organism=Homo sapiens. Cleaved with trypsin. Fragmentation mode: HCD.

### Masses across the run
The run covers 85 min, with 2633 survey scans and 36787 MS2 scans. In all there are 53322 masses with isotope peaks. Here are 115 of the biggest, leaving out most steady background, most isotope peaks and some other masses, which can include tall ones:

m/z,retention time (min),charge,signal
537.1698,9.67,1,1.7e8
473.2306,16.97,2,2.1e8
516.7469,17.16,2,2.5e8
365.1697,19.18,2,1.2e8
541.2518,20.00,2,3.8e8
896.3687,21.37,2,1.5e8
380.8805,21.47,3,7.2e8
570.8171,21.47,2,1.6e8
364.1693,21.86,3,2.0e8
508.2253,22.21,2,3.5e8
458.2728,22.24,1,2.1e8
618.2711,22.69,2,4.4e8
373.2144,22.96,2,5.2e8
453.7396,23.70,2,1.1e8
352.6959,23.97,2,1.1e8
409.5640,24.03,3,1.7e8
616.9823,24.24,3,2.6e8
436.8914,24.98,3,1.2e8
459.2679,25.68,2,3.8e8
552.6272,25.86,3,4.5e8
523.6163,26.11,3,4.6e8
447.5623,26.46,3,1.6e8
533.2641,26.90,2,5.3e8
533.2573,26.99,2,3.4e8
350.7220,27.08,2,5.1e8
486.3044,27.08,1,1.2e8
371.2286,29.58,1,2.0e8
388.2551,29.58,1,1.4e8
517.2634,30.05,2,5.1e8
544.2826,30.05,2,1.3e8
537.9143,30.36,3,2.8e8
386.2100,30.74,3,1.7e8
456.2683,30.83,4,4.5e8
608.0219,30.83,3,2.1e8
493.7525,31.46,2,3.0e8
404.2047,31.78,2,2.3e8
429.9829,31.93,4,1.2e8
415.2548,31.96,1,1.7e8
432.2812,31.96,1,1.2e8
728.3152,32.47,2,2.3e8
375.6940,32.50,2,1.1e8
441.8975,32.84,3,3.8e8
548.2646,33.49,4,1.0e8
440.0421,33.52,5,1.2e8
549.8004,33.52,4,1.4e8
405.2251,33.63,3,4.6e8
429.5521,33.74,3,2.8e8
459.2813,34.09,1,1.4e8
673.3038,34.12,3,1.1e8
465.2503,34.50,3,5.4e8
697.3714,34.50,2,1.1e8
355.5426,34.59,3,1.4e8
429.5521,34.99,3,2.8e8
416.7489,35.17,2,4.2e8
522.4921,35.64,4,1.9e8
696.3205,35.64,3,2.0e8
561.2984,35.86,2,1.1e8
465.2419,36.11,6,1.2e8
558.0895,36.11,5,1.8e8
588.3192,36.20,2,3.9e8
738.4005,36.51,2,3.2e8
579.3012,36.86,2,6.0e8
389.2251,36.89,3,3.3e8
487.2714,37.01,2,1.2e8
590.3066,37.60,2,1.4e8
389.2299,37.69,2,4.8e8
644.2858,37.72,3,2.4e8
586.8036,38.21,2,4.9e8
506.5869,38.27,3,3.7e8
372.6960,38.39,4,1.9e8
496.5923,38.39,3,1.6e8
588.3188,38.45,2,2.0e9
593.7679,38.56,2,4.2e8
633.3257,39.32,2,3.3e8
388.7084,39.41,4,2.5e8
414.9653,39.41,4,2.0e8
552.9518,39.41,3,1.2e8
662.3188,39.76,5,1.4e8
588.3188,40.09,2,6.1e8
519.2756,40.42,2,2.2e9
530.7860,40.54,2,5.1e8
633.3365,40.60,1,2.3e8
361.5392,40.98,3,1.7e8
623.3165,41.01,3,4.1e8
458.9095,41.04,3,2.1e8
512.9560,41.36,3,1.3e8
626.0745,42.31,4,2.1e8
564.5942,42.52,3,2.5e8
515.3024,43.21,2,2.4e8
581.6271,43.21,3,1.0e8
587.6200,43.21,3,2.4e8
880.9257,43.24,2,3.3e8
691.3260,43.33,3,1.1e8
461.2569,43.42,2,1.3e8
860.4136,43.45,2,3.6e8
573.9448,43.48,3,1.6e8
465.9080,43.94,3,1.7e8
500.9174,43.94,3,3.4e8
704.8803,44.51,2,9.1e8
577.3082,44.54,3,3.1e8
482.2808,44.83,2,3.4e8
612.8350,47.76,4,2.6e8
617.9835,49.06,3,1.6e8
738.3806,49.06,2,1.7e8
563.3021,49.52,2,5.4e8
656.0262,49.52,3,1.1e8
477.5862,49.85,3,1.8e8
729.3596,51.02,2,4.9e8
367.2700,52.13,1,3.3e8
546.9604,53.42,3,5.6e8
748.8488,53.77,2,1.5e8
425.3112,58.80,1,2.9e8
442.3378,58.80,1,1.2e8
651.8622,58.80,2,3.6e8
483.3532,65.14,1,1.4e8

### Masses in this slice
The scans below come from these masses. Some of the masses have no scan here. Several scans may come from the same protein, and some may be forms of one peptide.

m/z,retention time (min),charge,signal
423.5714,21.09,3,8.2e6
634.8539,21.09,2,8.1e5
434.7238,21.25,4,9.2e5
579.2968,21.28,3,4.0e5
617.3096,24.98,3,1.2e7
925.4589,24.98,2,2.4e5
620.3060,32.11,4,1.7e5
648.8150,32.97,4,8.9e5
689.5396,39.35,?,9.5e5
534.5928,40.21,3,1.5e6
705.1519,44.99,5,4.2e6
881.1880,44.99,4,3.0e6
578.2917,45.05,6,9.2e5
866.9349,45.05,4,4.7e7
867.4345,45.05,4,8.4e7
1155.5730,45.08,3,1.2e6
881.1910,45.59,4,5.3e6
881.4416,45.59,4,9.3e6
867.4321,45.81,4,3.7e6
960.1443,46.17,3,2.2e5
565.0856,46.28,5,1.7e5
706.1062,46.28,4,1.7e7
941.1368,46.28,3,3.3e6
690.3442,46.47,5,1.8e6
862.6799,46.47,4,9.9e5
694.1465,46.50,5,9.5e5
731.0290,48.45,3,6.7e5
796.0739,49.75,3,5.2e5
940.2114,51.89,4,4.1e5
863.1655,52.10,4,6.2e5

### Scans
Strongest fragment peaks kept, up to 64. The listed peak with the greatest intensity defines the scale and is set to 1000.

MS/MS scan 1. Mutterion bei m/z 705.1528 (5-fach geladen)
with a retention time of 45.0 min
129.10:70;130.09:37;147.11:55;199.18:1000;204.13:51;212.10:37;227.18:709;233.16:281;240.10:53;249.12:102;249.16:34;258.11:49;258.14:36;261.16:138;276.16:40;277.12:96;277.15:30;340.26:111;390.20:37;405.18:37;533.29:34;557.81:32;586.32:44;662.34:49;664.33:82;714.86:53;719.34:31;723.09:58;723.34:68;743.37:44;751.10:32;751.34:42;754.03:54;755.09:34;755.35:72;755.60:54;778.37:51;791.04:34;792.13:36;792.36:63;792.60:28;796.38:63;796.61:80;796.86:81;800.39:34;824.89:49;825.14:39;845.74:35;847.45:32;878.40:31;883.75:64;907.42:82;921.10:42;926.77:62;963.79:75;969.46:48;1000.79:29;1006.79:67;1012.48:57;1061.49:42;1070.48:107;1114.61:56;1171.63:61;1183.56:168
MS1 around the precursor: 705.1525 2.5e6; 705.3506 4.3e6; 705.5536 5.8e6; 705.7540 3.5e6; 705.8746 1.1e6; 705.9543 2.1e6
Assignments: nothing assigned
Shortlist: no confident match

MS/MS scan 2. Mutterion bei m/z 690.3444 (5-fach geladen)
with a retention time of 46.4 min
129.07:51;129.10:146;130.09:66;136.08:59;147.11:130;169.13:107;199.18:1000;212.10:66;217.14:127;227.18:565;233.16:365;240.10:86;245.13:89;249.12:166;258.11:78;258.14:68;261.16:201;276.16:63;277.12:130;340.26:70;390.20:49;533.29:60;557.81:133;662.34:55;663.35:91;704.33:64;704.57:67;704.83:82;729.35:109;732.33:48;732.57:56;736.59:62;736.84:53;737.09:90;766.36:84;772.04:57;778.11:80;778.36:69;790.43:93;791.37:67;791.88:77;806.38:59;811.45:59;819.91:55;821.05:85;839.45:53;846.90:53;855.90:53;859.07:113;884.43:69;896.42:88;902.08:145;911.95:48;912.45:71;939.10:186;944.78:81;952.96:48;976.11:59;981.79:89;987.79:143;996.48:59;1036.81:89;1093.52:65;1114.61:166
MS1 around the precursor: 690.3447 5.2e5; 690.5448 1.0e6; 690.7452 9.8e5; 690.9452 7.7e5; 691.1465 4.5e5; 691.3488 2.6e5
Assignments:
- y1-H2O, 129.10
- y1-NH3, 130.09
- y1, 147.11
- a2, 199.18
- int. PN, 212.10
- b2, 227.18
- int. IF-CO, 233.16
- int. EQ-H2O, 240.10
- int. FE-CO, 249.12
- int. EQ, 258.11
- y2-H2O, 258.14
- int. IF, 261.16
- y2, 276.16
- int. FE, 277.12
- b3, 340.26
- int. IFE, 390.20
- y5, 533.29
- y10(2+), 557.81
- y6, 662.34
- y20(3+), 729.35
- y21(3+), 772.04
- y7, 790.43
- y15(2+), 819.91
- y22(3+), 821.05
- y23(3+), 859.07
- y16(2+), 884.43
- b15-H2O(2+), 896.42
- y24(3+), 902.08
- y25(3+), 944.78
- y17(2+), 952.96
- y26(3+), 987.79
- y18(2+), 996.48
- y27(3+), 1036.81
- y20(2+), 1093.52
- y10, 1114.61
Shortlist:
1. IIIFEQENFQGHSHELN(-17.03)GPC(+57.02)PNLKETGVEK	medium, 70%

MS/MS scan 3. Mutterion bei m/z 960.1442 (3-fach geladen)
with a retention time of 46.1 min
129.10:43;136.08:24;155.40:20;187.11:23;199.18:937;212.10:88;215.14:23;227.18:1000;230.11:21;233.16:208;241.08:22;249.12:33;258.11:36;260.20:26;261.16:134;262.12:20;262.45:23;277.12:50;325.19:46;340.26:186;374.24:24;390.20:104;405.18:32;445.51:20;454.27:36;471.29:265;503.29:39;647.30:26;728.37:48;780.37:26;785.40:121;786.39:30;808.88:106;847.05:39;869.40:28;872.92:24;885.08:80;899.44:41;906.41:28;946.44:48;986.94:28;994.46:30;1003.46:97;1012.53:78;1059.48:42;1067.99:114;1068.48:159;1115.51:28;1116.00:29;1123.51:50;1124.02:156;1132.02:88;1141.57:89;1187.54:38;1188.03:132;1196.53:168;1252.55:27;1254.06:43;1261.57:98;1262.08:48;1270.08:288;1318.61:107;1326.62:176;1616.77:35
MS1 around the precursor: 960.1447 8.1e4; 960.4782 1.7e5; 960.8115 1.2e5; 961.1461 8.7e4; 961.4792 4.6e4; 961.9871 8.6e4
Assignments:
- y1-H2O, 129.10
- a2, 199.18
- int. PN, 212.10
- b2, 227.18
- int. EQ-CO, 230.11
- int. IF-CO, 233.16
- int. FE-CO, 249.12
- int. EQ, 258.11
- y2, 260.20
- int. IF, 261.16
- int. NF, 262.12
- int. FE, 277.12
- int. PNL, 325.19
- b3, 340.26
- y3, 374.24
- int. IFE, 390.20
- int. FEQ, 405.18
- y4-NH3, 454.27
- y4, 471.29
- int. IIFE, 503.29
- y6, 728.37
- y13(2+), 780.37
- y7, 785.40
- y14(2+), 808.88
- y21(3+), 847.05
- y15(2+), 872.92
- y8, 899.44
- y16(2+), 946.44
- y17-H2O(2+), 994.46
- y17(2+), 1003.46
- y9, 1012.53
- y18-NH3(2+), 1059.48
- y18(2+), 1067.99
- y19-NH3(2+), 1123.51
- y19(2+), 1132.02
- y10, 1141.57
- y20-H2O(2+), 1187.54
- y20-NH3(2+), 1188.03
- y20(2+), 1196.53
- y21-NH3(2+), 1261.57
- y21(2+), 1270.08
- y11-NH3, 1318.61
- y22(2+), 1326.62
- y14, 1616.77
Shortlist:
1. IIIFEQENFQGHSH(+57.02)ELNGPC(+57.02)PNLK	low, 40%
2. IIIFEQENFQGH(+57.02)SHELNGPC(+57.02)PNLK	very low, 35%

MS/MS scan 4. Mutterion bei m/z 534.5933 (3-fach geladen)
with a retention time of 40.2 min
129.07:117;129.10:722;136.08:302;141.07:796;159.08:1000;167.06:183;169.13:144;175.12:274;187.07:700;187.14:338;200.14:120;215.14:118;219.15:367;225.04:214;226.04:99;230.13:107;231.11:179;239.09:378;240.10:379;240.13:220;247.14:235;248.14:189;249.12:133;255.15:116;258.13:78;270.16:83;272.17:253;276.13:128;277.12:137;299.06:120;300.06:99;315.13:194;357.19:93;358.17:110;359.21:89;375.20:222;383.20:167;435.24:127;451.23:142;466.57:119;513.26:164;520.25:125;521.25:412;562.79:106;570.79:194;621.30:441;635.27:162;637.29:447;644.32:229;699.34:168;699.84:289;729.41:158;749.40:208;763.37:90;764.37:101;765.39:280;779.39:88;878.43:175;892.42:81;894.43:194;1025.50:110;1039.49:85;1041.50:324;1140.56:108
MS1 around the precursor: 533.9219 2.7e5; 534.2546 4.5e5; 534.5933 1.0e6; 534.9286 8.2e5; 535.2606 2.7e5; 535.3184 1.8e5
Assignments: nothing assigned
Shortlist: unidentified

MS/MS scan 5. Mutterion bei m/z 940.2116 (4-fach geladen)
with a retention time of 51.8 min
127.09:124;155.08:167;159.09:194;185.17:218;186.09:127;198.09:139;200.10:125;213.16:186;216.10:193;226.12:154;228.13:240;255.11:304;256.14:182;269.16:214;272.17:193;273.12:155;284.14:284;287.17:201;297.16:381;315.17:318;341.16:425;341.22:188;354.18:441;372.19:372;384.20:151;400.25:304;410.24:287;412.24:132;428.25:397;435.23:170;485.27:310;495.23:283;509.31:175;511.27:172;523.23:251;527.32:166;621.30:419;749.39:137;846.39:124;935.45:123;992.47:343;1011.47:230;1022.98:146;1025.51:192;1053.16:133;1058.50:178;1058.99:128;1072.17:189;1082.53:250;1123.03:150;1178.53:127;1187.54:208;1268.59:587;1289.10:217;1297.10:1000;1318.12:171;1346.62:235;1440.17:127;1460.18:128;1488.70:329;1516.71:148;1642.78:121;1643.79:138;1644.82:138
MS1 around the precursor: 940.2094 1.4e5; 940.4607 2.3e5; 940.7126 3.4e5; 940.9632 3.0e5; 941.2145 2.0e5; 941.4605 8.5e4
Assignments:
- int. GP-CO, 127.09
- int. GP, 155.08
- Imm-W, 159.09
- int. VL-CO, 185.17
- int. AN, 186.09
- b3-H2O, 198.09
- int. QA, 200.10
- int. VL, 213.16
- b3, 216.10
- int. AGP, 226.12
- int. VQ, 228.13
- int. PW-CO, 256.14
- y2, 272.17
- int. PW, 284.14
- a4, 287.17
- b4-H2O, 297.16
- b4, 315.17
- int. GPW, 341.16
- int. LVQ, 341.22
- int. QAGP, 354.18
- int. E(+57.02)KG, 372.19
- a5, 400.25
- b5-H2O, 410.24
- b5, 428.25
- y3, 435.23
- b6-H2O, 509.31
- b6, 527.32
- y5, 621.30
- y6, 749.39
- y7, 935.45
- y24(3+), 992.47
- y25(3+), 1011.47
- y16(2+), 1022.98
- b20(2+), 1058.50
- y8, 1082.53
- y19-NH3(2+), 1178.53
- y20(2+), 1268.59
- b24(2+), 1289.10
- y21(2+), 1297.10
- y22(2+), 1346.62
- y25(2+), 1516.71
- y13, 1642.78
- y13 isotope, 1643.79
Shortlist:
1. AGSVLVQAGPWVGYEQANC(+57.02)KGEQFVFE(+57.02)KGEYPR	medium, 65%
2. AGSVLVQAGPWVGYEQANC(+57.02)KGEQFVFEK(+57.02)GEYPR	very low, 5%

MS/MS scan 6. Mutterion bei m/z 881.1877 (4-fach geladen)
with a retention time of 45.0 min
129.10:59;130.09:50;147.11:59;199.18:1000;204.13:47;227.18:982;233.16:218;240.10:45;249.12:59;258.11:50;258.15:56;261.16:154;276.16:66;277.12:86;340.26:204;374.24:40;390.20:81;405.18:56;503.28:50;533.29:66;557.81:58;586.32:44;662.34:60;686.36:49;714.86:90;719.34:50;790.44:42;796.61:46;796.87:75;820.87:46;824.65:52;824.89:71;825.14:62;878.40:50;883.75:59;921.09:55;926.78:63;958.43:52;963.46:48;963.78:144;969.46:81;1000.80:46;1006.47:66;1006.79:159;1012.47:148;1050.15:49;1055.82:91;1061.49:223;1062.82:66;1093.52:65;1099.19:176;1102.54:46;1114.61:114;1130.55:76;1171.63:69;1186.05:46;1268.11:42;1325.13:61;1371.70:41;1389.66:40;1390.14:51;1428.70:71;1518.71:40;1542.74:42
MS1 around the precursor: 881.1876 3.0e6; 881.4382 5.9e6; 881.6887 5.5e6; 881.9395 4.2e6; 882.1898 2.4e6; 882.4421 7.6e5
Assignments:
- y1-H2O, 129.10
- y1-NH3, 130.09
- y1, 147.11
- a2, 199.18
- b2, 227.18
- int. IF-CO, 233.16
- int. EQ-H2O, 240.10
- int. FE-CO, 249.12
- int. EQ, 258.11
- y2-H2O, 258.15
- int. IF, 261.16
- y2, 276.16
- int. FE, 277.12
- b3, 340.26
- int. IIF, 374.24
- int. IFE, 390.20
- int. FEQ, 405.18
- int. IIFE, 503.28
- y5, 533.29
- y10(2+), 557.81
- y6, 662.34
- y12(2+), 686.36
- y13(2+), 714.86
- y7, 790.44
- y28(4+), 824.65
- y28(4+) isotope, 824.89
- y28(4+) 2nd isotope, 825.14
- y23(3+), 883.75
- y24(3+), 926.78
- y25(3+), 969.46
- y26(3+), 1012.47
- y27(3+), 1061.49
- y19-NH3(2+), 1093.52
- y28(3+), 1099.19
- y10, 1114.61
- y20(2+), 1130.55
- y21-NH3(2+), 1186.05
- y22(2+), 1268.11
- y23(2+), 1325.13
- y12, 1371.70
- y24(2+), 1389.66
- y13, 1428.70
- y14, 1542.74
Shortlist:
1. IIIFEQENFQGHSH(+57.02)ELNGPC(+57.02)PNLKETGVEK	very low, 30%
2. IIIFEQENFQGH(+57.02)SHELNGPC(+57.02)PNLKETGVEK	very low, 30%
3. IIIFEQENFQGHSHE(+57.02)LNGPC(+57.02)PNLKETGVEK	very low, 10%

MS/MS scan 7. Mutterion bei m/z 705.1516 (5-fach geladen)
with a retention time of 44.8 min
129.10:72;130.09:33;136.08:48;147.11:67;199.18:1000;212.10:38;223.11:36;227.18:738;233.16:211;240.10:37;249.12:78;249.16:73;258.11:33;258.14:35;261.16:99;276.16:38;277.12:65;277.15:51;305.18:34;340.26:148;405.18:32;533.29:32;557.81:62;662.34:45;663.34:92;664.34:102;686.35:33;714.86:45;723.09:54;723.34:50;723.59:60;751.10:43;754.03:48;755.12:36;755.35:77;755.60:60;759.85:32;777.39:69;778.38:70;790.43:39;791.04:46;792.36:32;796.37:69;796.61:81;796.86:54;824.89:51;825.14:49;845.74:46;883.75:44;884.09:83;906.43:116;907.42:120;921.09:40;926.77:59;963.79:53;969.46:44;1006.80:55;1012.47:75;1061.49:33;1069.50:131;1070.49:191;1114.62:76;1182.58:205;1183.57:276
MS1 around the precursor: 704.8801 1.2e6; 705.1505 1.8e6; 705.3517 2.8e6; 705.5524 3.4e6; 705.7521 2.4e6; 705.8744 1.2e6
Assignments:
- y1-H2O, 129.10
- y1-NH3, 130.09
- y1, 147.11
- a2, 199.18
- int. PN, 212.10
- b2, 227.18
- int. IF-CO, 233.16
- int. EQ-H2O, 240.10
- int. FE-CO, 249.12
- int. EQ, 258.11
- y2-H2O, 258.14
- int. IF, 261.16
- y2, 276.16
- int. FE, 277.12
- b3, 340.26
- int. FEQ, 405.18
- y5, 533.29
- y10(2+), 557.81
- y6, 662.34
- y12(2+), 686.35
- y13(2+), 714.86
- y20(3+), 754.03
- y7, 790.43
- y22(3+), 845.74
- y23(3+), 883.75
- y23(3+) isotope, 884.09
- y24(3+), 926.77
- y25(3+), 969.46
- y26(3+), 1012.47
- y27(3+), 1061.49
- y10, 1114.62
Shortlist:
1. IIIFEQENFQGHSH(+57.02)ELNGPC(+57.02)PNLKETGVEK	very low, 25%
2. IIIFEQENFQGH(+57.02)SHELNGPC(+57.02)PNLKETGVEK	very low, 25%
3. IIIFE(+57.02)QENFQGHSHELNGPC(+57.02)PNLKETGVEK	very low, 5%
4. IIIFEQENFQGHSHE(+57.02)LNGPC(+57.02)PNLKETGVEK	very low, 5%

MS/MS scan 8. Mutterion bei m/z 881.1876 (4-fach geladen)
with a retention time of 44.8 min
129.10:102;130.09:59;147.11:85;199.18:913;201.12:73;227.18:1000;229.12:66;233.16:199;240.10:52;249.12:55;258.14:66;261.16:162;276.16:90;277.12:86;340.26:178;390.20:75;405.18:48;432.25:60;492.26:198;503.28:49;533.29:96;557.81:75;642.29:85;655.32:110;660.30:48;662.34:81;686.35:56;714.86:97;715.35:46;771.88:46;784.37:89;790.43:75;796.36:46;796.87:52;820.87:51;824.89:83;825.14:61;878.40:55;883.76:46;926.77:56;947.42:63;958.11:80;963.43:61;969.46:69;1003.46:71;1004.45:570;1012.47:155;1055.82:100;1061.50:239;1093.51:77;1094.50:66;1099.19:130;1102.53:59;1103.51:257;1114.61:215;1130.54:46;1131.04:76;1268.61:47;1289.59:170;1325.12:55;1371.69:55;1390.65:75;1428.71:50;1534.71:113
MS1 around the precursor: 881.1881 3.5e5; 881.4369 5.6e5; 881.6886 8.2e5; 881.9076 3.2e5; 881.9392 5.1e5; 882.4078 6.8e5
Assignments:
- y1-H2O, 129.10
- y1-NH3, 130.09
- y1, 147.11
- a2, 199.18
- int. VE-CO, 201.12
- b2, 227.18
- int. VE, 229.12
- int. IF-CO, 233.16
- int. FE-CO, 249.12
- y2-H2O, 258.14
- int. IF, 261.16
- y2, 276.16
- int. FE, 277.12
- b3, 340.26
- int. IFE, 390.20
- int. FEQ, 405.18
- y4, 432.25
- y5, 533.29
- y10(2+), 557.81
- y6, 662.34
- y12(2+), 686.35
- y13(2+), 714.86
- y14(2+), 771.88
- y7, 790.43
- y27(4+), 796.36
- y23(3+), 883.76
- y24(3+), 926.77
- y25(3+), 969.46
- y26(3+), 1012.47
- y27(3+), 1061.50
- y19-NH3(2+), 1093.51
- y28(3+), 1099.19
- y10, 1114.61
- y20(2+), 1130.54
- y20(2+) isotope, 1131.04
- y23(2+), 1325.12
- y12, 1371.69
- y13, 1428.71
Shortlist:
1. IIIFEQENFQGHSH(+57.02)ELNGPC(+57.02)PNLKETGVEK	very low, 30%
2. IIIFEQENFQGH(+57.02)SHELNGPC(+57.02)PNLKETGVEK	very low, 30%
3. IIIFEQENFQGHSHE(+57.02)LNGPC(+57.02)PNLKETGVEK	very low, 10%

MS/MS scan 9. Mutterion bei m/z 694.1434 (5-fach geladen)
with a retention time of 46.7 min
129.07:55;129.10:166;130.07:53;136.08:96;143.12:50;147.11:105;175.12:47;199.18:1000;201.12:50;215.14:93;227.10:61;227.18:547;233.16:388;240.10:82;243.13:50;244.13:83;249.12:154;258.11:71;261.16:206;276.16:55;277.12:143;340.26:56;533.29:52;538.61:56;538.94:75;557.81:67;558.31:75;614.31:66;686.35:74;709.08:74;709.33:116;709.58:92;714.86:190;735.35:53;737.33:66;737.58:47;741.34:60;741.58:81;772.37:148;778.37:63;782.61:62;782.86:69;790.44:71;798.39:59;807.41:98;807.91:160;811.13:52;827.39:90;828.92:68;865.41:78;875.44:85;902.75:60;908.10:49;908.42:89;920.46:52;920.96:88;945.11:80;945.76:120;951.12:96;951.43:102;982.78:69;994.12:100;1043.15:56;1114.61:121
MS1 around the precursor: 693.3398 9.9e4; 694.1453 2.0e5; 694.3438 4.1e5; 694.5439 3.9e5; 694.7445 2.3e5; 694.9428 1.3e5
Assignments:
- y1-H2O, 129.10
- y1, 147.11
- a2, 199.18
- b2, 227.18
- y2, 276.16
- b3, 340.26
- y5, 533.29
- y10(2+), 557.81
- y10(2+) isotope, 558.31
- y12(2+), 686.35
- y13(2+), 714.86
- y20(3+), 735.35
- b13(2+), 772.37
- y7, 790.44
- y15(2+), 828.92
- y24(3+), 908.10
- y10, 1114.61
Shortlist:
1. IIIFEQENFQGHSHELN(+0.98)GPC(+57.02)PNLKETGVEK isolated at M+1	low, 55%
2. IIIFEQEN(+0.98)FQGHSHELN(+0.98)GPC(+57.02)PNLKETGVEK	very low, 15%
3. IIIFEQ(+0.98)ENFQGHSHELN(+0.98)GPC(+57.02)PNLKETGVEK	very low, 10%
4. IIIFEQENFQ(+0.98)GHSHELN(+0.98)GPC(+57.02)PNLKETGVEK	very low, 10%

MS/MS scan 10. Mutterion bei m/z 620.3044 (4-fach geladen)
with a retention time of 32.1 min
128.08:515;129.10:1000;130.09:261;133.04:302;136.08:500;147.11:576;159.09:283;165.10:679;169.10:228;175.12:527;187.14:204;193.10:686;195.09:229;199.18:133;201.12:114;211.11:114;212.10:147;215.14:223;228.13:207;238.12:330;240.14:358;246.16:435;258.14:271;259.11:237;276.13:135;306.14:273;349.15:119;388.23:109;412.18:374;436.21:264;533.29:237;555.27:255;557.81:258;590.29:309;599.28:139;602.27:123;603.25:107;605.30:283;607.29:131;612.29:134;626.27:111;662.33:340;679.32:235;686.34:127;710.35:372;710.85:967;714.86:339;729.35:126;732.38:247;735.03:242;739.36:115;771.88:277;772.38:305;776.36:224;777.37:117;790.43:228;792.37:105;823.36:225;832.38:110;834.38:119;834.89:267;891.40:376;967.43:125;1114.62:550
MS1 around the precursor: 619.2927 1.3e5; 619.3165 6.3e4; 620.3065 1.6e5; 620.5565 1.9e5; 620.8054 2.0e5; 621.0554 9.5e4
Assignments:
- y1-H2O, 129.10
- y1-NH3, 130.09
- Imm-C(cam), 133.04
- y1, 147.11
- y2-H2O, 258.14
- b2-NH3, 259.11
- b2, 276.13
- b7(2+), 412.18
- y5, 533.29
- y10(2+), 557.81
- y6, 662.33
- y12(2+), 686.34
- y13(2+), 714.86
- b20(3+), 735.03
- y14(2+), 771.88
- y14(2+) isotope, 772.38
- y7, 790.43
- b7, 823.36
- y10, 1114.62
Shortlist:
1. FQGHSHELNGPC(+57.02)PNLKETGVEK	high, 99%

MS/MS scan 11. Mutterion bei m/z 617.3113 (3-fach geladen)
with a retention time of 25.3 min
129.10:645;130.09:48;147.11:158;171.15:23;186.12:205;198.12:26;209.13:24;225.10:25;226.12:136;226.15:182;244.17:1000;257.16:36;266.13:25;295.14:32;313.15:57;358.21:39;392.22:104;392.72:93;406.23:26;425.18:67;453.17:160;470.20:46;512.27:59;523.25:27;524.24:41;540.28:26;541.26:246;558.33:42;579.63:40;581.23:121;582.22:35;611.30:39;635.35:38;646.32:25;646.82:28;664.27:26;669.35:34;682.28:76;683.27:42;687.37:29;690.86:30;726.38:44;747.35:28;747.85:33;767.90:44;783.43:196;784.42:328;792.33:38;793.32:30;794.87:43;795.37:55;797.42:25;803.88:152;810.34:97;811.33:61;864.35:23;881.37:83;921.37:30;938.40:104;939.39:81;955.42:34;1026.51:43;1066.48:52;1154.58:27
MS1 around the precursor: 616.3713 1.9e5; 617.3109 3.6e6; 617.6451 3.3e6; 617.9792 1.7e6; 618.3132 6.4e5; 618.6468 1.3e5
Assignments:
- y1-H2O, 129.10
- y1-NH3, 130.09
- y1, 147.11
- y2-H2O, 226.15
- y2, 244.17
- int. AGK, 257.16
- int. PQS-H2O, 295.14
- int. PQS, 313.15
- y3, 358.21
- y7(2+), 392.22
- b9(2+), 470.20
- int. PQSLN, 540.28
- y5, 558.33
- b5, 582.22
- precursor-H2O(3+), 611.30
- y6-NH3, 669.35
- b6, 683.27
- y7, 783.43
- b7-H2O, 793.32
- b15-H2O(2+), 794.87
- b15-NH3(2+), 795.37
- b15(2+), 803.88
- b7, 811.33
- b8-H2O, 864.35
- b9-H2O, 921.37
- b9, 939.39
Shortlist:
1. (+43.01)-ASDHQTQAGKPQSLNPK	fairly high, 85%

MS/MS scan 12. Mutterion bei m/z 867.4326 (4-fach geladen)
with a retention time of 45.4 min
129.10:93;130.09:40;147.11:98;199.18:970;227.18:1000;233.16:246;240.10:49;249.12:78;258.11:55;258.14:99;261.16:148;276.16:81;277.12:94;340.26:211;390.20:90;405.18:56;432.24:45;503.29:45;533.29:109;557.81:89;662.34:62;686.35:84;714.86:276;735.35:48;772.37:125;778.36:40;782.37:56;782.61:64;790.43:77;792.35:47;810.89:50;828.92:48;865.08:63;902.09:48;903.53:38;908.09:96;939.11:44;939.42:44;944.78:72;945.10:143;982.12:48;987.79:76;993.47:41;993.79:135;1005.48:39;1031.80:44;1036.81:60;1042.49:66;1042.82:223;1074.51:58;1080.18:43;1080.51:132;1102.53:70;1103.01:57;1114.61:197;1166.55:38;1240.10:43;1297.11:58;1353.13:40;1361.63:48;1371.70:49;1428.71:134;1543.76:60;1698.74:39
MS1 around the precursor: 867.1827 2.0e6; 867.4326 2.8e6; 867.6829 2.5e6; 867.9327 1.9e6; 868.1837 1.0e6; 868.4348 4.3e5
Assignments:
- y1-H2O, 129.10
- y1-NH3, 130.09
- y1, 147.11
- a2, 199.18
- b2, 227.18
- int. IF-CO, 233.16
- int. EQ-H2O, 240.10
- int. FE-CO, 249.12
- int. EQ, 258.11
- y2-H2O, 258.14
- int. IF, 261.16
- y2, 276.16
- int. FE, 277.12
- b3, 340.26
- int. IFE, 390.20
- int. FEQ, 405.18
- y4, 432.24
- int. IIFE, 503.29
- y5, 533.29
- y10(2+), 557.81
- y6, 662.34
- y12(2+), 686.35
- y13(2+), 714.86
- y20(3+), 735.35
- b13(2+), 772.37
- y27(4+), 782.37
- y27(4+) isotope, 782.61
- y7, 790.43
- y15(2+), 828.92
- y23(3+), 865.08
- y24(3+), 908.09
- y26(3+), 993.79
- y18(2+), 1005.48
- y27(3+), 1042.82
- y28(3+), 1080.51
- y20(2+), 1102.53
- y10, 1114.61
- y21(2+), 1166.55
- y22(2+), 1240.10
- y23(2+), 1297.11
- y24-NH3(2+), 1353.13
- y24(2+), 1361.63
- y12, 1371.70
- y13, 1428.71
- b13, 1543.76
Shortlist:
1. IIIFEQENFQGHSHELN(+0.98)GPC(+57.02)PNLKETGVEK isolated at M+1	fairly high, 90%

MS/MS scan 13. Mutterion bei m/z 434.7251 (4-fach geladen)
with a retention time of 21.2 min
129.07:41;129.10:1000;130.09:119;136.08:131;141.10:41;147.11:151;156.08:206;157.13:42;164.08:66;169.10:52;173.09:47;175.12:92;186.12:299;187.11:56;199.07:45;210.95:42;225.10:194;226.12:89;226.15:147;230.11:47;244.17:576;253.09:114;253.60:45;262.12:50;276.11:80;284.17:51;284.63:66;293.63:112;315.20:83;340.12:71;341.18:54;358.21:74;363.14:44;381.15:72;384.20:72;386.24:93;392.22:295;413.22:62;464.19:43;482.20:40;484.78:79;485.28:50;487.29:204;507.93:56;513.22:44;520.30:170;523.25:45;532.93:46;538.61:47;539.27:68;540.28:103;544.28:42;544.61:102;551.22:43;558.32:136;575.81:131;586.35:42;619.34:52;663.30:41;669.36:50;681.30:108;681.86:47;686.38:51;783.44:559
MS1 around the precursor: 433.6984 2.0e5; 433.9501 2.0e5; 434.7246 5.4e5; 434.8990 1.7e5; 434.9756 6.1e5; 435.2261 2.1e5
Relative to scan 11, the neutral mass is about 114.04 Da lighter. Recurring here: scan 11's y1, y2, y3, y5, y7 and y7(2+).
Assignments:
- y1-H2O, 129.10
- y1-NH3, 130.09
- y1, 147.11
- y2-H2O, 226.15
- y2, 244.17
- b5-H2O(2+), 276.11
- b3, 340.12
- y3-NH3, 341.18
- y3, 358.21
- int. DHQ, 381.15
- y7(2+), 392.22
- int. DHQT, 482.20
- y9(2+), 484.78
- y10(2+), 520.30
- int. PQSLN, 540.28
- b5-H2O, 551.22
- y5, 558.32
- y11-NH3(2+), 575.81
- y6-NH3, 669.36
- y6, 686.38
- y7, 783.44
Shortlist:
1. SDHQTQAGKPQSLNPK	high, 99%

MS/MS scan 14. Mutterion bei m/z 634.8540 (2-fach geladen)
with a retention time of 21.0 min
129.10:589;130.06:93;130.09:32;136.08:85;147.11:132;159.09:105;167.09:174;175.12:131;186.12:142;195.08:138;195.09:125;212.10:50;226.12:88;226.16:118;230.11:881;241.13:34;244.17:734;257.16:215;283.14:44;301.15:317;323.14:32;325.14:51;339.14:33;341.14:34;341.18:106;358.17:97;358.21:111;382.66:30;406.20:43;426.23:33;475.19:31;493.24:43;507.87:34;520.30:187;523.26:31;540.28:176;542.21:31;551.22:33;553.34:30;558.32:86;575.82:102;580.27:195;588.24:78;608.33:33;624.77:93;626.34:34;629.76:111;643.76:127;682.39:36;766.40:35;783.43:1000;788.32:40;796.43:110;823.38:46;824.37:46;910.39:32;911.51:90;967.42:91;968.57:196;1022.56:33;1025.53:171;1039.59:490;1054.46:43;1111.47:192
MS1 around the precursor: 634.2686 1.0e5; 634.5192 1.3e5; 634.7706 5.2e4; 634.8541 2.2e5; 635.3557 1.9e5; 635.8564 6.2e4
Against scan 13, this peptide measures about 467.18 Da lighter. Recurring here: scan 13's y1, y2, y3, y5, y7 and y10(2+).
Assignments:
- y1-H2O, 129.10
- y1-NH3, 130.09
- y1, 147.11
- int. GK, 186.12
- b2-H2O, 212.10
- int. PQ, 226.12
- y2-H2O, 226.16
- b2, 230.11
- y2, 244.17
- int. AGK, 257.16
- b3-H2O, 283.14
- b3, 301.15
- b4-NH3, 341.14
- y3-NH3, 341.18
- b4, 358.17
- y3, 358.21
- y10(2+), 520.30
- int. PQSLN, 540.28
- y5, 558.32
- y11-NH3(2+), 575.82
- precursor-NH3(2+), 626.34
- y7, 783.43
- y10-NH3, 1022.56
- b10, 1025.53
- y10, 1039.59
Shortlist:
1. TQAGKPQSLNPK	high, 99%

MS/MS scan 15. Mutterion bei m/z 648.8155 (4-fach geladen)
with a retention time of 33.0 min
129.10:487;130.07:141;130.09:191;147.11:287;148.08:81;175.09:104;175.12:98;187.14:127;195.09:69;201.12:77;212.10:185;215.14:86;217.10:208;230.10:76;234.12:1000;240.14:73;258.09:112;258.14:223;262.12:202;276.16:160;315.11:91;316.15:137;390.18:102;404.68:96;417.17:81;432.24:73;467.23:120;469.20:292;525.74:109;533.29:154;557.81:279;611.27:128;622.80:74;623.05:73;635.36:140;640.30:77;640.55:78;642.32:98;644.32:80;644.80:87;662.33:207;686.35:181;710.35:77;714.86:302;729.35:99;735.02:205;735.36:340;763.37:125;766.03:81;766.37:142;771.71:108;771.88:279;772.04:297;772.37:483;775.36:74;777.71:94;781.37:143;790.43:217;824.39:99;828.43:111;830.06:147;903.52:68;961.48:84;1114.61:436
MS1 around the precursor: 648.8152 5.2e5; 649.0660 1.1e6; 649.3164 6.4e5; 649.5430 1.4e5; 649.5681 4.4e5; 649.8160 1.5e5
Relative to scan 10, this peptide measures about 114.04 Da heavier. Shared peaks include that scan's y5, y6, y7, y10, y10(2+), y12(2+), y13(2+) and y14(2+). Moved by the same mass, divided by the ion's charge: that scan's b2 to 390.18 (b3 here), b7(2+) to 469.20 (b8(2+) here).
Assignments:
- y1-H2O, 129.10
- y1-NH3, 130.09
- y1, 147.11
- int. GH, 195.09
- int. PN, 212.10
- int. PC(+57.02)-CO, 230.10
- a2, 234.12
- int. PC(+57.02), 258.09
- y2-H2O, 258.14
- b2, 262.12
- y2, 276.16
- int. GPC(+57.02), 315.11
- b3, 390.18
- b7(2+), 404.68
- y4, 432.24
- int. SHEL, 467.23
- b8(2+), 469.20
- b9(2+), 525.74
- y5, 533.29
- y10(2+), 557.81
- b11(2+), 611.27
- y6-H2O, 644.32
- y6, 662.33
- y12(2+), 686.35
- y13(2+), 714.86
- y20(3+), 735.02
- y20(3+) isotope, 735.36
- y14-NH3(2+), 763.37
- y14(2+), 771.88
- y21(3+), 777.71
- y7, 790.43
- y15(2+), 828.43
- y8, 903.52
- y17(2+), 961.48
- y10, 1114.61
Shortlist:
1. NFQGHSHELNGPC(+57.02)PNLKETGVEK	high, 99%

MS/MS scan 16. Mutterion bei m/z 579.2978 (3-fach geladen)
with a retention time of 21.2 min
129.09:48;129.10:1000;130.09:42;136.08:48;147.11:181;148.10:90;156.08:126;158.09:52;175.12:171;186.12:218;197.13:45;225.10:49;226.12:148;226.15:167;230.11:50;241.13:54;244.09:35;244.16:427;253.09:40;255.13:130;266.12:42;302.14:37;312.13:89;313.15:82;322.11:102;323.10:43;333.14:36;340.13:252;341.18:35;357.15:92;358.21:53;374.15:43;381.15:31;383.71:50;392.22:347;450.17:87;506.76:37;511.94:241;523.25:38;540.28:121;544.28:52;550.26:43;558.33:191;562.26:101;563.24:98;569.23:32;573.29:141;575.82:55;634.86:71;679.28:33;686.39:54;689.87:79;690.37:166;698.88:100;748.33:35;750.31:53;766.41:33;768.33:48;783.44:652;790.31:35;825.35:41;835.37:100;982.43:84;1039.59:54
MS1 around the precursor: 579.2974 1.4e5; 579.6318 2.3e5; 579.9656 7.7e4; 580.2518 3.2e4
Same neutral mass as scan 13, at another charge and at about the same time. Shared peaks include that scan's b3, y1, y2, y3, y5, y6, y7 and y7(2+).
Assignments:
- y1-H2O, 129.10
- y1-NH3, 130.09
- y1, 147.11
- int. GK, 186.12
- int. DH-CO, 225.10
- int. PQ, 226.12
- y2-H2O, 226.15
- int. QT, 230.11
- y2, 244.16
- int. DH, 253.09
- int. HQ, 266.12
- a3, 312.13
- int. PQS, 313.15
- b3-H2O, 322.11
- b3, 340.13
- y3-NH3, 341.18
- y3, 358.21
- int. DHQ, 381.15
- y7-NH3(2+), 383.71
- y7(2+), 392.22
- b4-H2O, 450.17
- y14(3+), 511.94
- int. PQSLN, 540.28
- y5, 558.33
- b5, 569.23
- precursor-H2O(3+), 573.29
- y11-NH3(2+), 575.82
- y12(2+), 634.86
- b6-H2O, 679.28
- y6, 686.39
- y13-H2O(2+), 689.87
- y13-NH3(2+), 690.37
- y13(2+), 698.88
- b7-H2O, 750.31
- y7-NH3, 766.41
- b7, 768.33
- y7, 783.44
- b8, 825.35
- y10, 1039.59
Shortlist:
1. SDHQTQAGKPQSLNPK	high, 99%

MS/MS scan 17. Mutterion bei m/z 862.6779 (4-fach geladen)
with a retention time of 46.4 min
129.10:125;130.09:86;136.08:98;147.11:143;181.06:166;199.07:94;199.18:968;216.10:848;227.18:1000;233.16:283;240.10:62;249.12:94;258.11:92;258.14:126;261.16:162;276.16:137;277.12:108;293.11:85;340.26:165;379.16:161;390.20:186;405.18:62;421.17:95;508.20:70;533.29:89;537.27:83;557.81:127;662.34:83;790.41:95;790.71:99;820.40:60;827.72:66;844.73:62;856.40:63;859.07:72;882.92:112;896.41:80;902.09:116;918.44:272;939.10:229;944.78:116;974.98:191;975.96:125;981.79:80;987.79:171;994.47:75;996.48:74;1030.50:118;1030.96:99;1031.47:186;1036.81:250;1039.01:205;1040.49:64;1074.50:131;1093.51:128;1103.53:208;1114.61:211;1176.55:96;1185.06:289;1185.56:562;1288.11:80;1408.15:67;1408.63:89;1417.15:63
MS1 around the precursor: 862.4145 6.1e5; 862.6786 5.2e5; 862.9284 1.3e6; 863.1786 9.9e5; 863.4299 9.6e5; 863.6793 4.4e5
Assignments:
- y1-H2O, 129.10
- y1-NH3, 130.09
- y1, 147.11
- a2, 199.18
- b2, 227.18
- int. IF-CO, 233.16
- int. EQ-H2O, 240.10
- int. FE-CO, 249.12
- int. EQ, 258.11
- y2-H2O, 258.14
- int. IF, 261.16
- y2, 276.16
- int. FE, 277.12
- b3, 340.26
- int. IFE, 390.20
- int. FEQ, 405.18
- y5, 533.29
- y10(2+), 557.81
- y6, 662.34
- y23(3+), 859.07
- y24(3+), 902.09
- y25(3+), 944.78
- y26(3+), 987.79
- y18(2+), 996.48
- y27(3+), 1036.81
- y28(3+), 1074.50
- y20(2+), 1093.51
- y10, 1114.61
- y23(2+), 1288.11
- y25-NH3(2+), 1408.15
Shortlist:
1. IIIFEQENFQGHSHELN(-17.03)GPC(+57.02)PNLKETGVEK	very low, 35%

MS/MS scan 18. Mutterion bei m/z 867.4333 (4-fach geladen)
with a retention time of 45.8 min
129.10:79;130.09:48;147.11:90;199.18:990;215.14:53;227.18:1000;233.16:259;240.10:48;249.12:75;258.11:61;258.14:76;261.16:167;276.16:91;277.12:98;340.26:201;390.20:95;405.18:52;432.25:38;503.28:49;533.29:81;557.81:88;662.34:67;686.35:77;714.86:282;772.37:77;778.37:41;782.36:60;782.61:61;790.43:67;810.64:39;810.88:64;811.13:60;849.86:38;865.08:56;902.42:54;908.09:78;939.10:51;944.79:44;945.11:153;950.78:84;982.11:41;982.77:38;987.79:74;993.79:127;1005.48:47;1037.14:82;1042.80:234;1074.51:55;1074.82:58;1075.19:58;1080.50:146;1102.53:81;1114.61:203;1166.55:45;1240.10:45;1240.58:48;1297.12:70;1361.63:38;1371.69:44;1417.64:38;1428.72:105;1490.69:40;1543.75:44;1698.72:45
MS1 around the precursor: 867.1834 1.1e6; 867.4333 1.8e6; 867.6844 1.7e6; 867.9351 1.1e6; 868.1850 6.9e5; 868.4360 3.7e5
Assignments:
- y1-H2O, 129.10
- y1-NH3, 130.09
- y1, 147.11
- a2, 199.18
- b2, 227.18
- int. IF-CO, 233.16
- int. EQ-H2O, 240.10
- int. FE-CO, 249.12
- int. EQ, 258.11
- y2-H2O, 258.14
- int. IF, 261.16
- y2, 276.16
- int. FE, 277.12
- b3, 340.26
- int. IFE, 390.20
- int. FEQ, 405.18
- y4, 432.25
- int. IIFE, 503.28
- y5, 533.29
- y10(2+), 557.81
- y6, 662.34
- y12(2+), 686.35
- y13(2+), 714.86
- b13(2+), 772.37
- y27(4+), 782.36
- y27(4+) isotope, 782.61
- y7, 790.43
- y28(4+), 810.64
- y28(4+) isotope, 810.88
- y28(4+) 2nd isotope, 811.13
- y23(3+), 865.08
- y24(3+), 908.09
- y25(3+), 950.78
- y26(3+), 993.79
- y18(2+), 1005.48
- y27(3+), 1042.80
- y28(3+), 1080.50
- y20(2+), 1102.53
- y10, 1114.61
- y21(2+), 1166.55
- y22(2+), 1240.10
- y23(2+), 1297.12
- y24(2+), 1361.63
- y12, 1371.69
- y13, 1428.72
- b13, 1543.75
Shortlist:
1. IIIFEQENFQGHSHELN(+0.98)GPC(+57.02)PNLKETGVEK isolated at M+1	fairly high, 90%

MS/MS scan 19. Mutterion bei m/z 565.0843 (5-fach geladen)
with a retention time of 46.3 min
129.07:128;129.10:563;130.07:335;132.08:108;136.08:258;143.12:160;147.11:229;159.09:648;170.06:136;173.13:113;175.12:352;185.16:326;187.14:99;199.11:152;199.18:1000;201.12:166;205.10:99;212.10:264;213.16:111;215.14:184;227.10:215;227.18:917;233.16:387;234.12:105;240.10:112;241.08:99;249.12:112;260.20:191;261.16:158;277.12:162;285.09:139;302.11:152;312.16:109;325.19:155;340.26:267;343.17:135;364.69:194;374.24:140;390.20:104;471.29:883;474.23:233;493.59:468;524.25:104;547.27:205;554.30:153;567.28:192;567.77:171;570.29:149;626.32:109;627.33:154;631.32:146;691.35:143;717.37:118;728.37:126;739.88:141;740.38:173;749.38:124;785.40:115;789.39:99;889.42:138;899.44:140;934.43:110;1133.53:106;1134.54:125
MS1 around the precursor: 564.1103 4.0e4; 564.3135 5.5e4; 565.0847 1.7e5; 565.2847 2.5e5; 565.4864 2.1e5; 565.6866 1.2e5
Assignments:
- y1-H2O, 129.10
- y1, 147.11
- a2, 199.18
- b2, 227.18
- y2, 260.20
- int. PNL, 325.19
- b3, 340.26
- y6(2+), 364.69
- y3, 374.24
- int. IFE, 390.20
- y4, 471.29
- y5, 631.32
- y6, 728.37
- y7, 785.40
- y8, 899.44
Shortlist:
1. IIIFEQENFQGHSHELNGPC(+57.02)PNLK	fairly high, 90%

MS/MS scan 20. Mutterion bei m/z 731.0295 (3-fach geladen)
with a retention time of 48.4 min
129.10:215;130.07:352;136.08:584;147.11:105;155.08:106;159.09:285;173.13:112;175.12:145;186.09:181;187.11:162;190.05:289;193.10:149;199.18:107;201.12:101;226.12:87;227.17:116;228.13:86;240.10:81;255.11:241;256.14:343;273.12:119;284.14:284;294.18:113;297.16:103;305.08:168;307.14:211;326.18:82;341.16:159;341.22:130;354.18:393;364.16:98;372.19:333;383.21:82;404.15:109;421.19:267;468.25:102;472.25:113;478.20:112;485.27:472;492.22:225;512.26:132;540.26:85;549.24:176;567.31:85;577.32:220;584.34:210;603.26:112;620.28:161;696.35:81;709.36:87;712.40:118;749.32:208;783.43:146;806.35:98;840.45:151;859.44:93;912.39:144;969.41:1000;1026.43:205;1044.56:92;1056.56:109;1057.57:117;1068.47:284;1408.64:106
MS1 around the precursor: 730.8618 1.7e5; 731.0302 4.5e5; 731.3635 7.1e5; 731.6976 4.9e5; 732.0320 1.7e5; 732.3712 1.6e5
Assignments:
- y1-H2O, 129.10
- Imm-Y, 136.08
- y1, 147.11
- int. GP, 155.08
- Imm-W, 159.09
- b2, 186.09
- int. SV, 187.11
- int. AGP, 226.12
- int. VQ, 228.13
- b3-H2O, 255.11
- int. PW-CO, 256.14
- b3, 273.12
- int. PW, 284.14
- y2, 307.14
- int. GPW, 341.16
- int. LVQ, 341.22
- b4-H2O, 354.18
- b4, 372.19
- int. PWV, 383.21
- y3, 421.19
- b5, 485.27
- y4, 492.22
- b6, 584.34
- y5-NH3, 603.26
- y5, 620.28
- b7, 712.40
- y6, 749.32
- b8, 783.43
- b9, 840.45
- y7, 912.39
- y8, 969.41
- y9, 1068.47
- y12, 1408.64
Shortlist:
1. (+57.02)-AGSVLVQAGPWVGYEQANC(+57.02)K	medium, 70%

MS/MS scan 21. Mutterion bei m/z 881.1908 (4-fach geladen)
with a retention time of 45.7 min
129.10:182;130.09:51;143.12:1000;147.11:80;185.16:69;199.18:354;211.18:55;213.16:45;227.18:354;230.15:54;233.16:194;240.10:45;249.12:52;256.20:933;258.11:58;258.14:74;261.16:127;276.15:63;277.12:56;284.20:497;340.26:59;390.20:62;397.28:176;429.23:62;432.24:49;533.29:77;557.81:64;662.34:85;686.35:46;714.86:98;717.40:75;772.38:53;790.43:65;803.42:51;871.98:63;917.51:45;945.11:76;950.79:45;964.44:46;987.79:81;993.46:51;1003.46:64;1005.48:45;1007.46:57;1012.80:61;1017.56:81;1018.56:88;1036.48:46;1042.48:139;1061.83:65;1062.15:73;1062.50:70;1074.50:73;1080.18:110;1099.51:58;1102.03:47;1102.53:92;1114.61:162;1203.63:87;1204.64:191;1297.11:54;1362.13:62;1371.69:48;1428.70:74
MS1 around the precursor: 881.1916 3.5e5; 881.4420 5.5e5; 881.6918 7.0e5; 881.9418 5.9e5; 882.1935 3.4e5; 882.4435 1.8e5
Assignments: nothing assigned
Shortlist: unassigned

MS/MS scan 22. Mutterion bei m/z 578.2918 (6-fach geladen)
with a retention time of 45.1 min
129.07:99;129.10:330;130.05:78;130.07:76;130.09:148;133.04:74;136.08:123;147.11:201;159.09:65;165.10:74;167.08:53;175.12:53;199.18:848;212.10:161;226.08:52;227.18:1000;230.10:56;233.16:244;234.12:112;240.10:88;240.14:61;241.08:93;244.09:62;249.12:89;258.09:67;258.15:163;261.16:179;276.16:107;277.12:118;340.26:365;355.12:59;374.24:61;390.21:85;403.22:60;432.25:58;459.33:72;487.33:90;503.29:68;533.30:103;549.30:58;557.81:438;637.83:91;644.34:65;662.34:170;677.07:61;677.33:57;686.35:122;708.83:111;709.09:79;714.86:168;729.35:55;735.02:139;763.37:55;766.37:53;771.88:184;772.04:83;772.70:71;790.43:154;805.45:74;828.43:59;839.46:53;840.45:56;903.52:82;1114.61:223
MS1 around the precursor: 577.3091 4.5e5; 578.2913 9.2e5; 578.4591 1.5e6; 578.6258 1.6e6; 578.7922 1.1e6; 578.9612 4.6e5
Relative to scan 19, this peptide measures about 643.32 Da heavier. The peaks in common include scan 19's b2, b3 and y1. Moved by the same mass, divided by the ion's charge: scan 19's y2 to 903.52 (y8 here), y4 to 1114.61 (y10 here), y6(2+) to 686.35 (y12(2+) here).
Assignments:
- y1-H2O, 129.10
- y1-NH3, 130.09
- Imm-C(cam), 133.04
- y1, 147.11
- a2, 199.18
- int. PN, 212.10
- int. EN-H2O, 226.08
- b2, 227.18
- int. IF-CO, 233.16
- int. EN, 244.09
- int. FE-CO, 249.12
- y2-H2O, 258.15
- int. IF, 261.16
- y2, 276.16
- int. FE, 277.12
- b3, 340.26
- int. IIF, 374.24
- int. IFE, 390.21
- y4, 432.25
- a4, 459.33
- b4, 487.33
- y5, 533.30
- y10-NH3(2+), 549.30
- y10(2+), 557.81
- y11(2+), 637.83
- y6-H2O, 644.34
- y6, 662.34
- y12(2+), 686.35
- y13(2+), 714.86
- y20(3+), 735.02
- b13-H2O(2+), 763.37
- y14(2+), 771.88
- y7, 790.43
- y15(2+), 828.43
- y8, 903.52
- y10, 1114.61
Shortlist:
1. IIIFEQENFQGHSHELNGPC(+57.02)PNLKETGVEK	high, 99%

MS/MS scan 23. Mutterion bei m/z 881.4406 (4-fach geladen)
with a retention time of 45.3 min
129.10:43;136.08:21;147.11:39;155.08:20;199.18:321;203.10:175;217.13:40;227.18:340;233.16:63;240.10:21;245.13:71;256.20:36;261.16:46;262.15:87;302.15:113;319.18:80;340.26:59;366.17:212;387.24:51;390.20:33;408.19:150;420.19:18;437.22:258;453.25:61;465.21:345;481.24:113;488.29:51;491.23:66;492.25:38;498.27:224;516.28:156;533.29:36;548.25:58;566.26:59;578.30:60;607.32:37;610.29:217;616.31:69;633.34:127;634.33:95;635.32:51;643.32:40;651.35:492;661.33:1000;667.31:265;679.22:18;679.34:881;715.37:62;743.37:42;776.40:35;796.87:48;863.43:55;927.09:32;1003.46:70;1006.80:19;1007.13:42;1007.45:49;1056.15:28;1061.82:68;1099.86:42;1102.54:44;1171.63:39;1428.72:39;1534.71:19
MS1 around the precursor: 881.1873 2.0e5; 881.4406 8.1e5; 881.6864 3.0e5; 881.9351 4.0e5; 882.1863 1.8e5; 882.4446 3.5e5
Assignments:
- y1-H2O, 129.10
- y1, 147.11
- a2, 199.18
- b2, 227.18
- b3, 340.26
- y5, 533.29
- y10-NH3(2+), 578.30
- y12(2+), 715.37
- y24(3+), 927.09
- y27(3+), 1061.82
- y19(2+), 1102.54
Shortlist:
1. IIIFEQENFQGHSHELNGPC(+57.02)PNLK(+58.01)ETGVEK	very low, 25%

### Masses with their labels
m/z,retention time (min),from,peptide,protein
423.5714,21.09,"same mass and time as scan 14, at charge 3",TQAGKPQSLNPK,CRYBB2
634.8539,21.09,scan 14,TQAGKPQSLNPK,CRYBB2
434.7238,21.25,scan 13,SDHQTQAGKPQSLNPK,CRYBB2
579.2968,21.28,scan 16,SDHQTQAGKPQSLNPK,CRYBB2
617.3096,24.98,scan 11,(+43.01)-ASDHQTQAGKPQSLNPK,CRYBB2
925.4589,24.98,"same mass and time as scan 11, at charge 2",(+43.01)-ASDHQTQAGKPQSLNPK,CRYBB2
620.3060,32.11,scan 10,FQGHSHELNGPC(+57.02)PNLKETGVEK,CRYBB2
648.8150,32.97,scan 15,NFQGHSHELNGPC(+57.02)PNLKETGVEK,CRYBB2
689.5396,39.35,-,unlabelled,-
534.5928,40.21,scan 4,unlabelled,-
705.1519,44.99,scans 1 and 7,IIIFEQENFQGHSH(+57.02)ELNGPC(+57.02)PNLKETGVEK (only a guess),"CRYBB2, if the peptide is right"
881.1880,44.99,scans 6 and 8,IIIFEQENFQGHSH(+57.02)ELNGPC(+57.02)PNLKETGVEK (only a guess),"CRYBB2, if the peptide is right"
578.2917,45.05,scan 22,IIIFEQENFQGHSHELNGPC(+57.02)PNLKETGVEK,CRYBB2
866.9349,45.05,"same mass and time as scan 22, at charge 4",IIIFEQENFQGHSHELNGPC(+57.02)PNLKETGVEK,CRYBB2
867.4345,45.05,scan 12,IIIFEQENFQGHSHELN(+0.98)GPC(+57.02)PNLKETGVEK isolated at M+1,CRYBB2
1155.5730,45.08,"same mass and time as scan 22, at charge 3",IIIFEQENFQGHSHELNGPC(+57.02)PNLKETGVEK,CRYBB2
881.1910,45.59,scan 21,unlabelled,-
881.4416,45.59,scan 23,IIIFEQENFQGHSHELNGPC(+57.02)PNLK(+58.01)ETGVEK (only a guess),"CRYBB2, if the peptide is right"
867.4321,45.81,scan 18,IIIFEQENFQGHSHELN(+0.98)GPC(+57.02)PNLKETGVEK isolated at M+1,CRYBB2
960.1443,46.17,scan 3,IIIFEQENFQGHSH(+57.02)ELNGPC(+57.02)PNLK (only a guess),"CRYBB2, if the peptide is right"
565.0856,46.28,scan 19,IIIFEQENFQGHSHELNGPC(+57.02)PNLK,CRYBB2
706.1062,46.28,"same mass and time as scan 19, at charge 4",IIIFEQENFQGHSHELNGPC(+57.02)PNLK,CRYBB2
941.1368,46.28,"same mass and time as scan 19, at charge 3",IIIFEQENFQGHSHELNGPC(+57.02)PNLK,CRYBB2
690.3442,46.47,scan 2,IIIFEQENFQGHSHELN(-17.03)GPC(+57.02)PNLKETGVEK (uncertain),"CRYBB2, if the peptide is right"
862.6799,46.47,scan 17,IIIFEQENFQGHSHELN(-17.03)GPC(+57.02)PNLKETGVEK (only a guess),"CRYBB2, if the peptide is right"
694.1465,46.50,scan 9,IIIFEQENFQGHSHELN(+0.98)GPC(+57.02)PNLKETGVEK isolated at M+1 (modification uncertain),CRYBB2
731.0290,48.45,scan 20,(+57.02)-AGSVLVQAGPWVGYEQANC(+57.02)K (uncertain),"CRYBB2, if the peptide is right"
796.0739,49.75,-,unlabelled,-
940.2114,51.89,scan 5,AGSVLVQAGPWVGYEQANC(+57.02)KGEQFVFE(+57.02)KGEYPR (uncertain),"CRYBB2, if the peptide is right"
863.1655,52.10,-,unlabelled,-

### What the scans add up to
- Scans 9, 10, 11, 12, 13, 14, 15, 16, 18, 19 and 22: 7 peptides of Beta-crystallin B2 (CRYBB2, P43320). These scans cover residues 2-48 of its 205 residues. Scans 2, 3, 5, 6, 7, 8, 17, 20 and 23 may belong here too.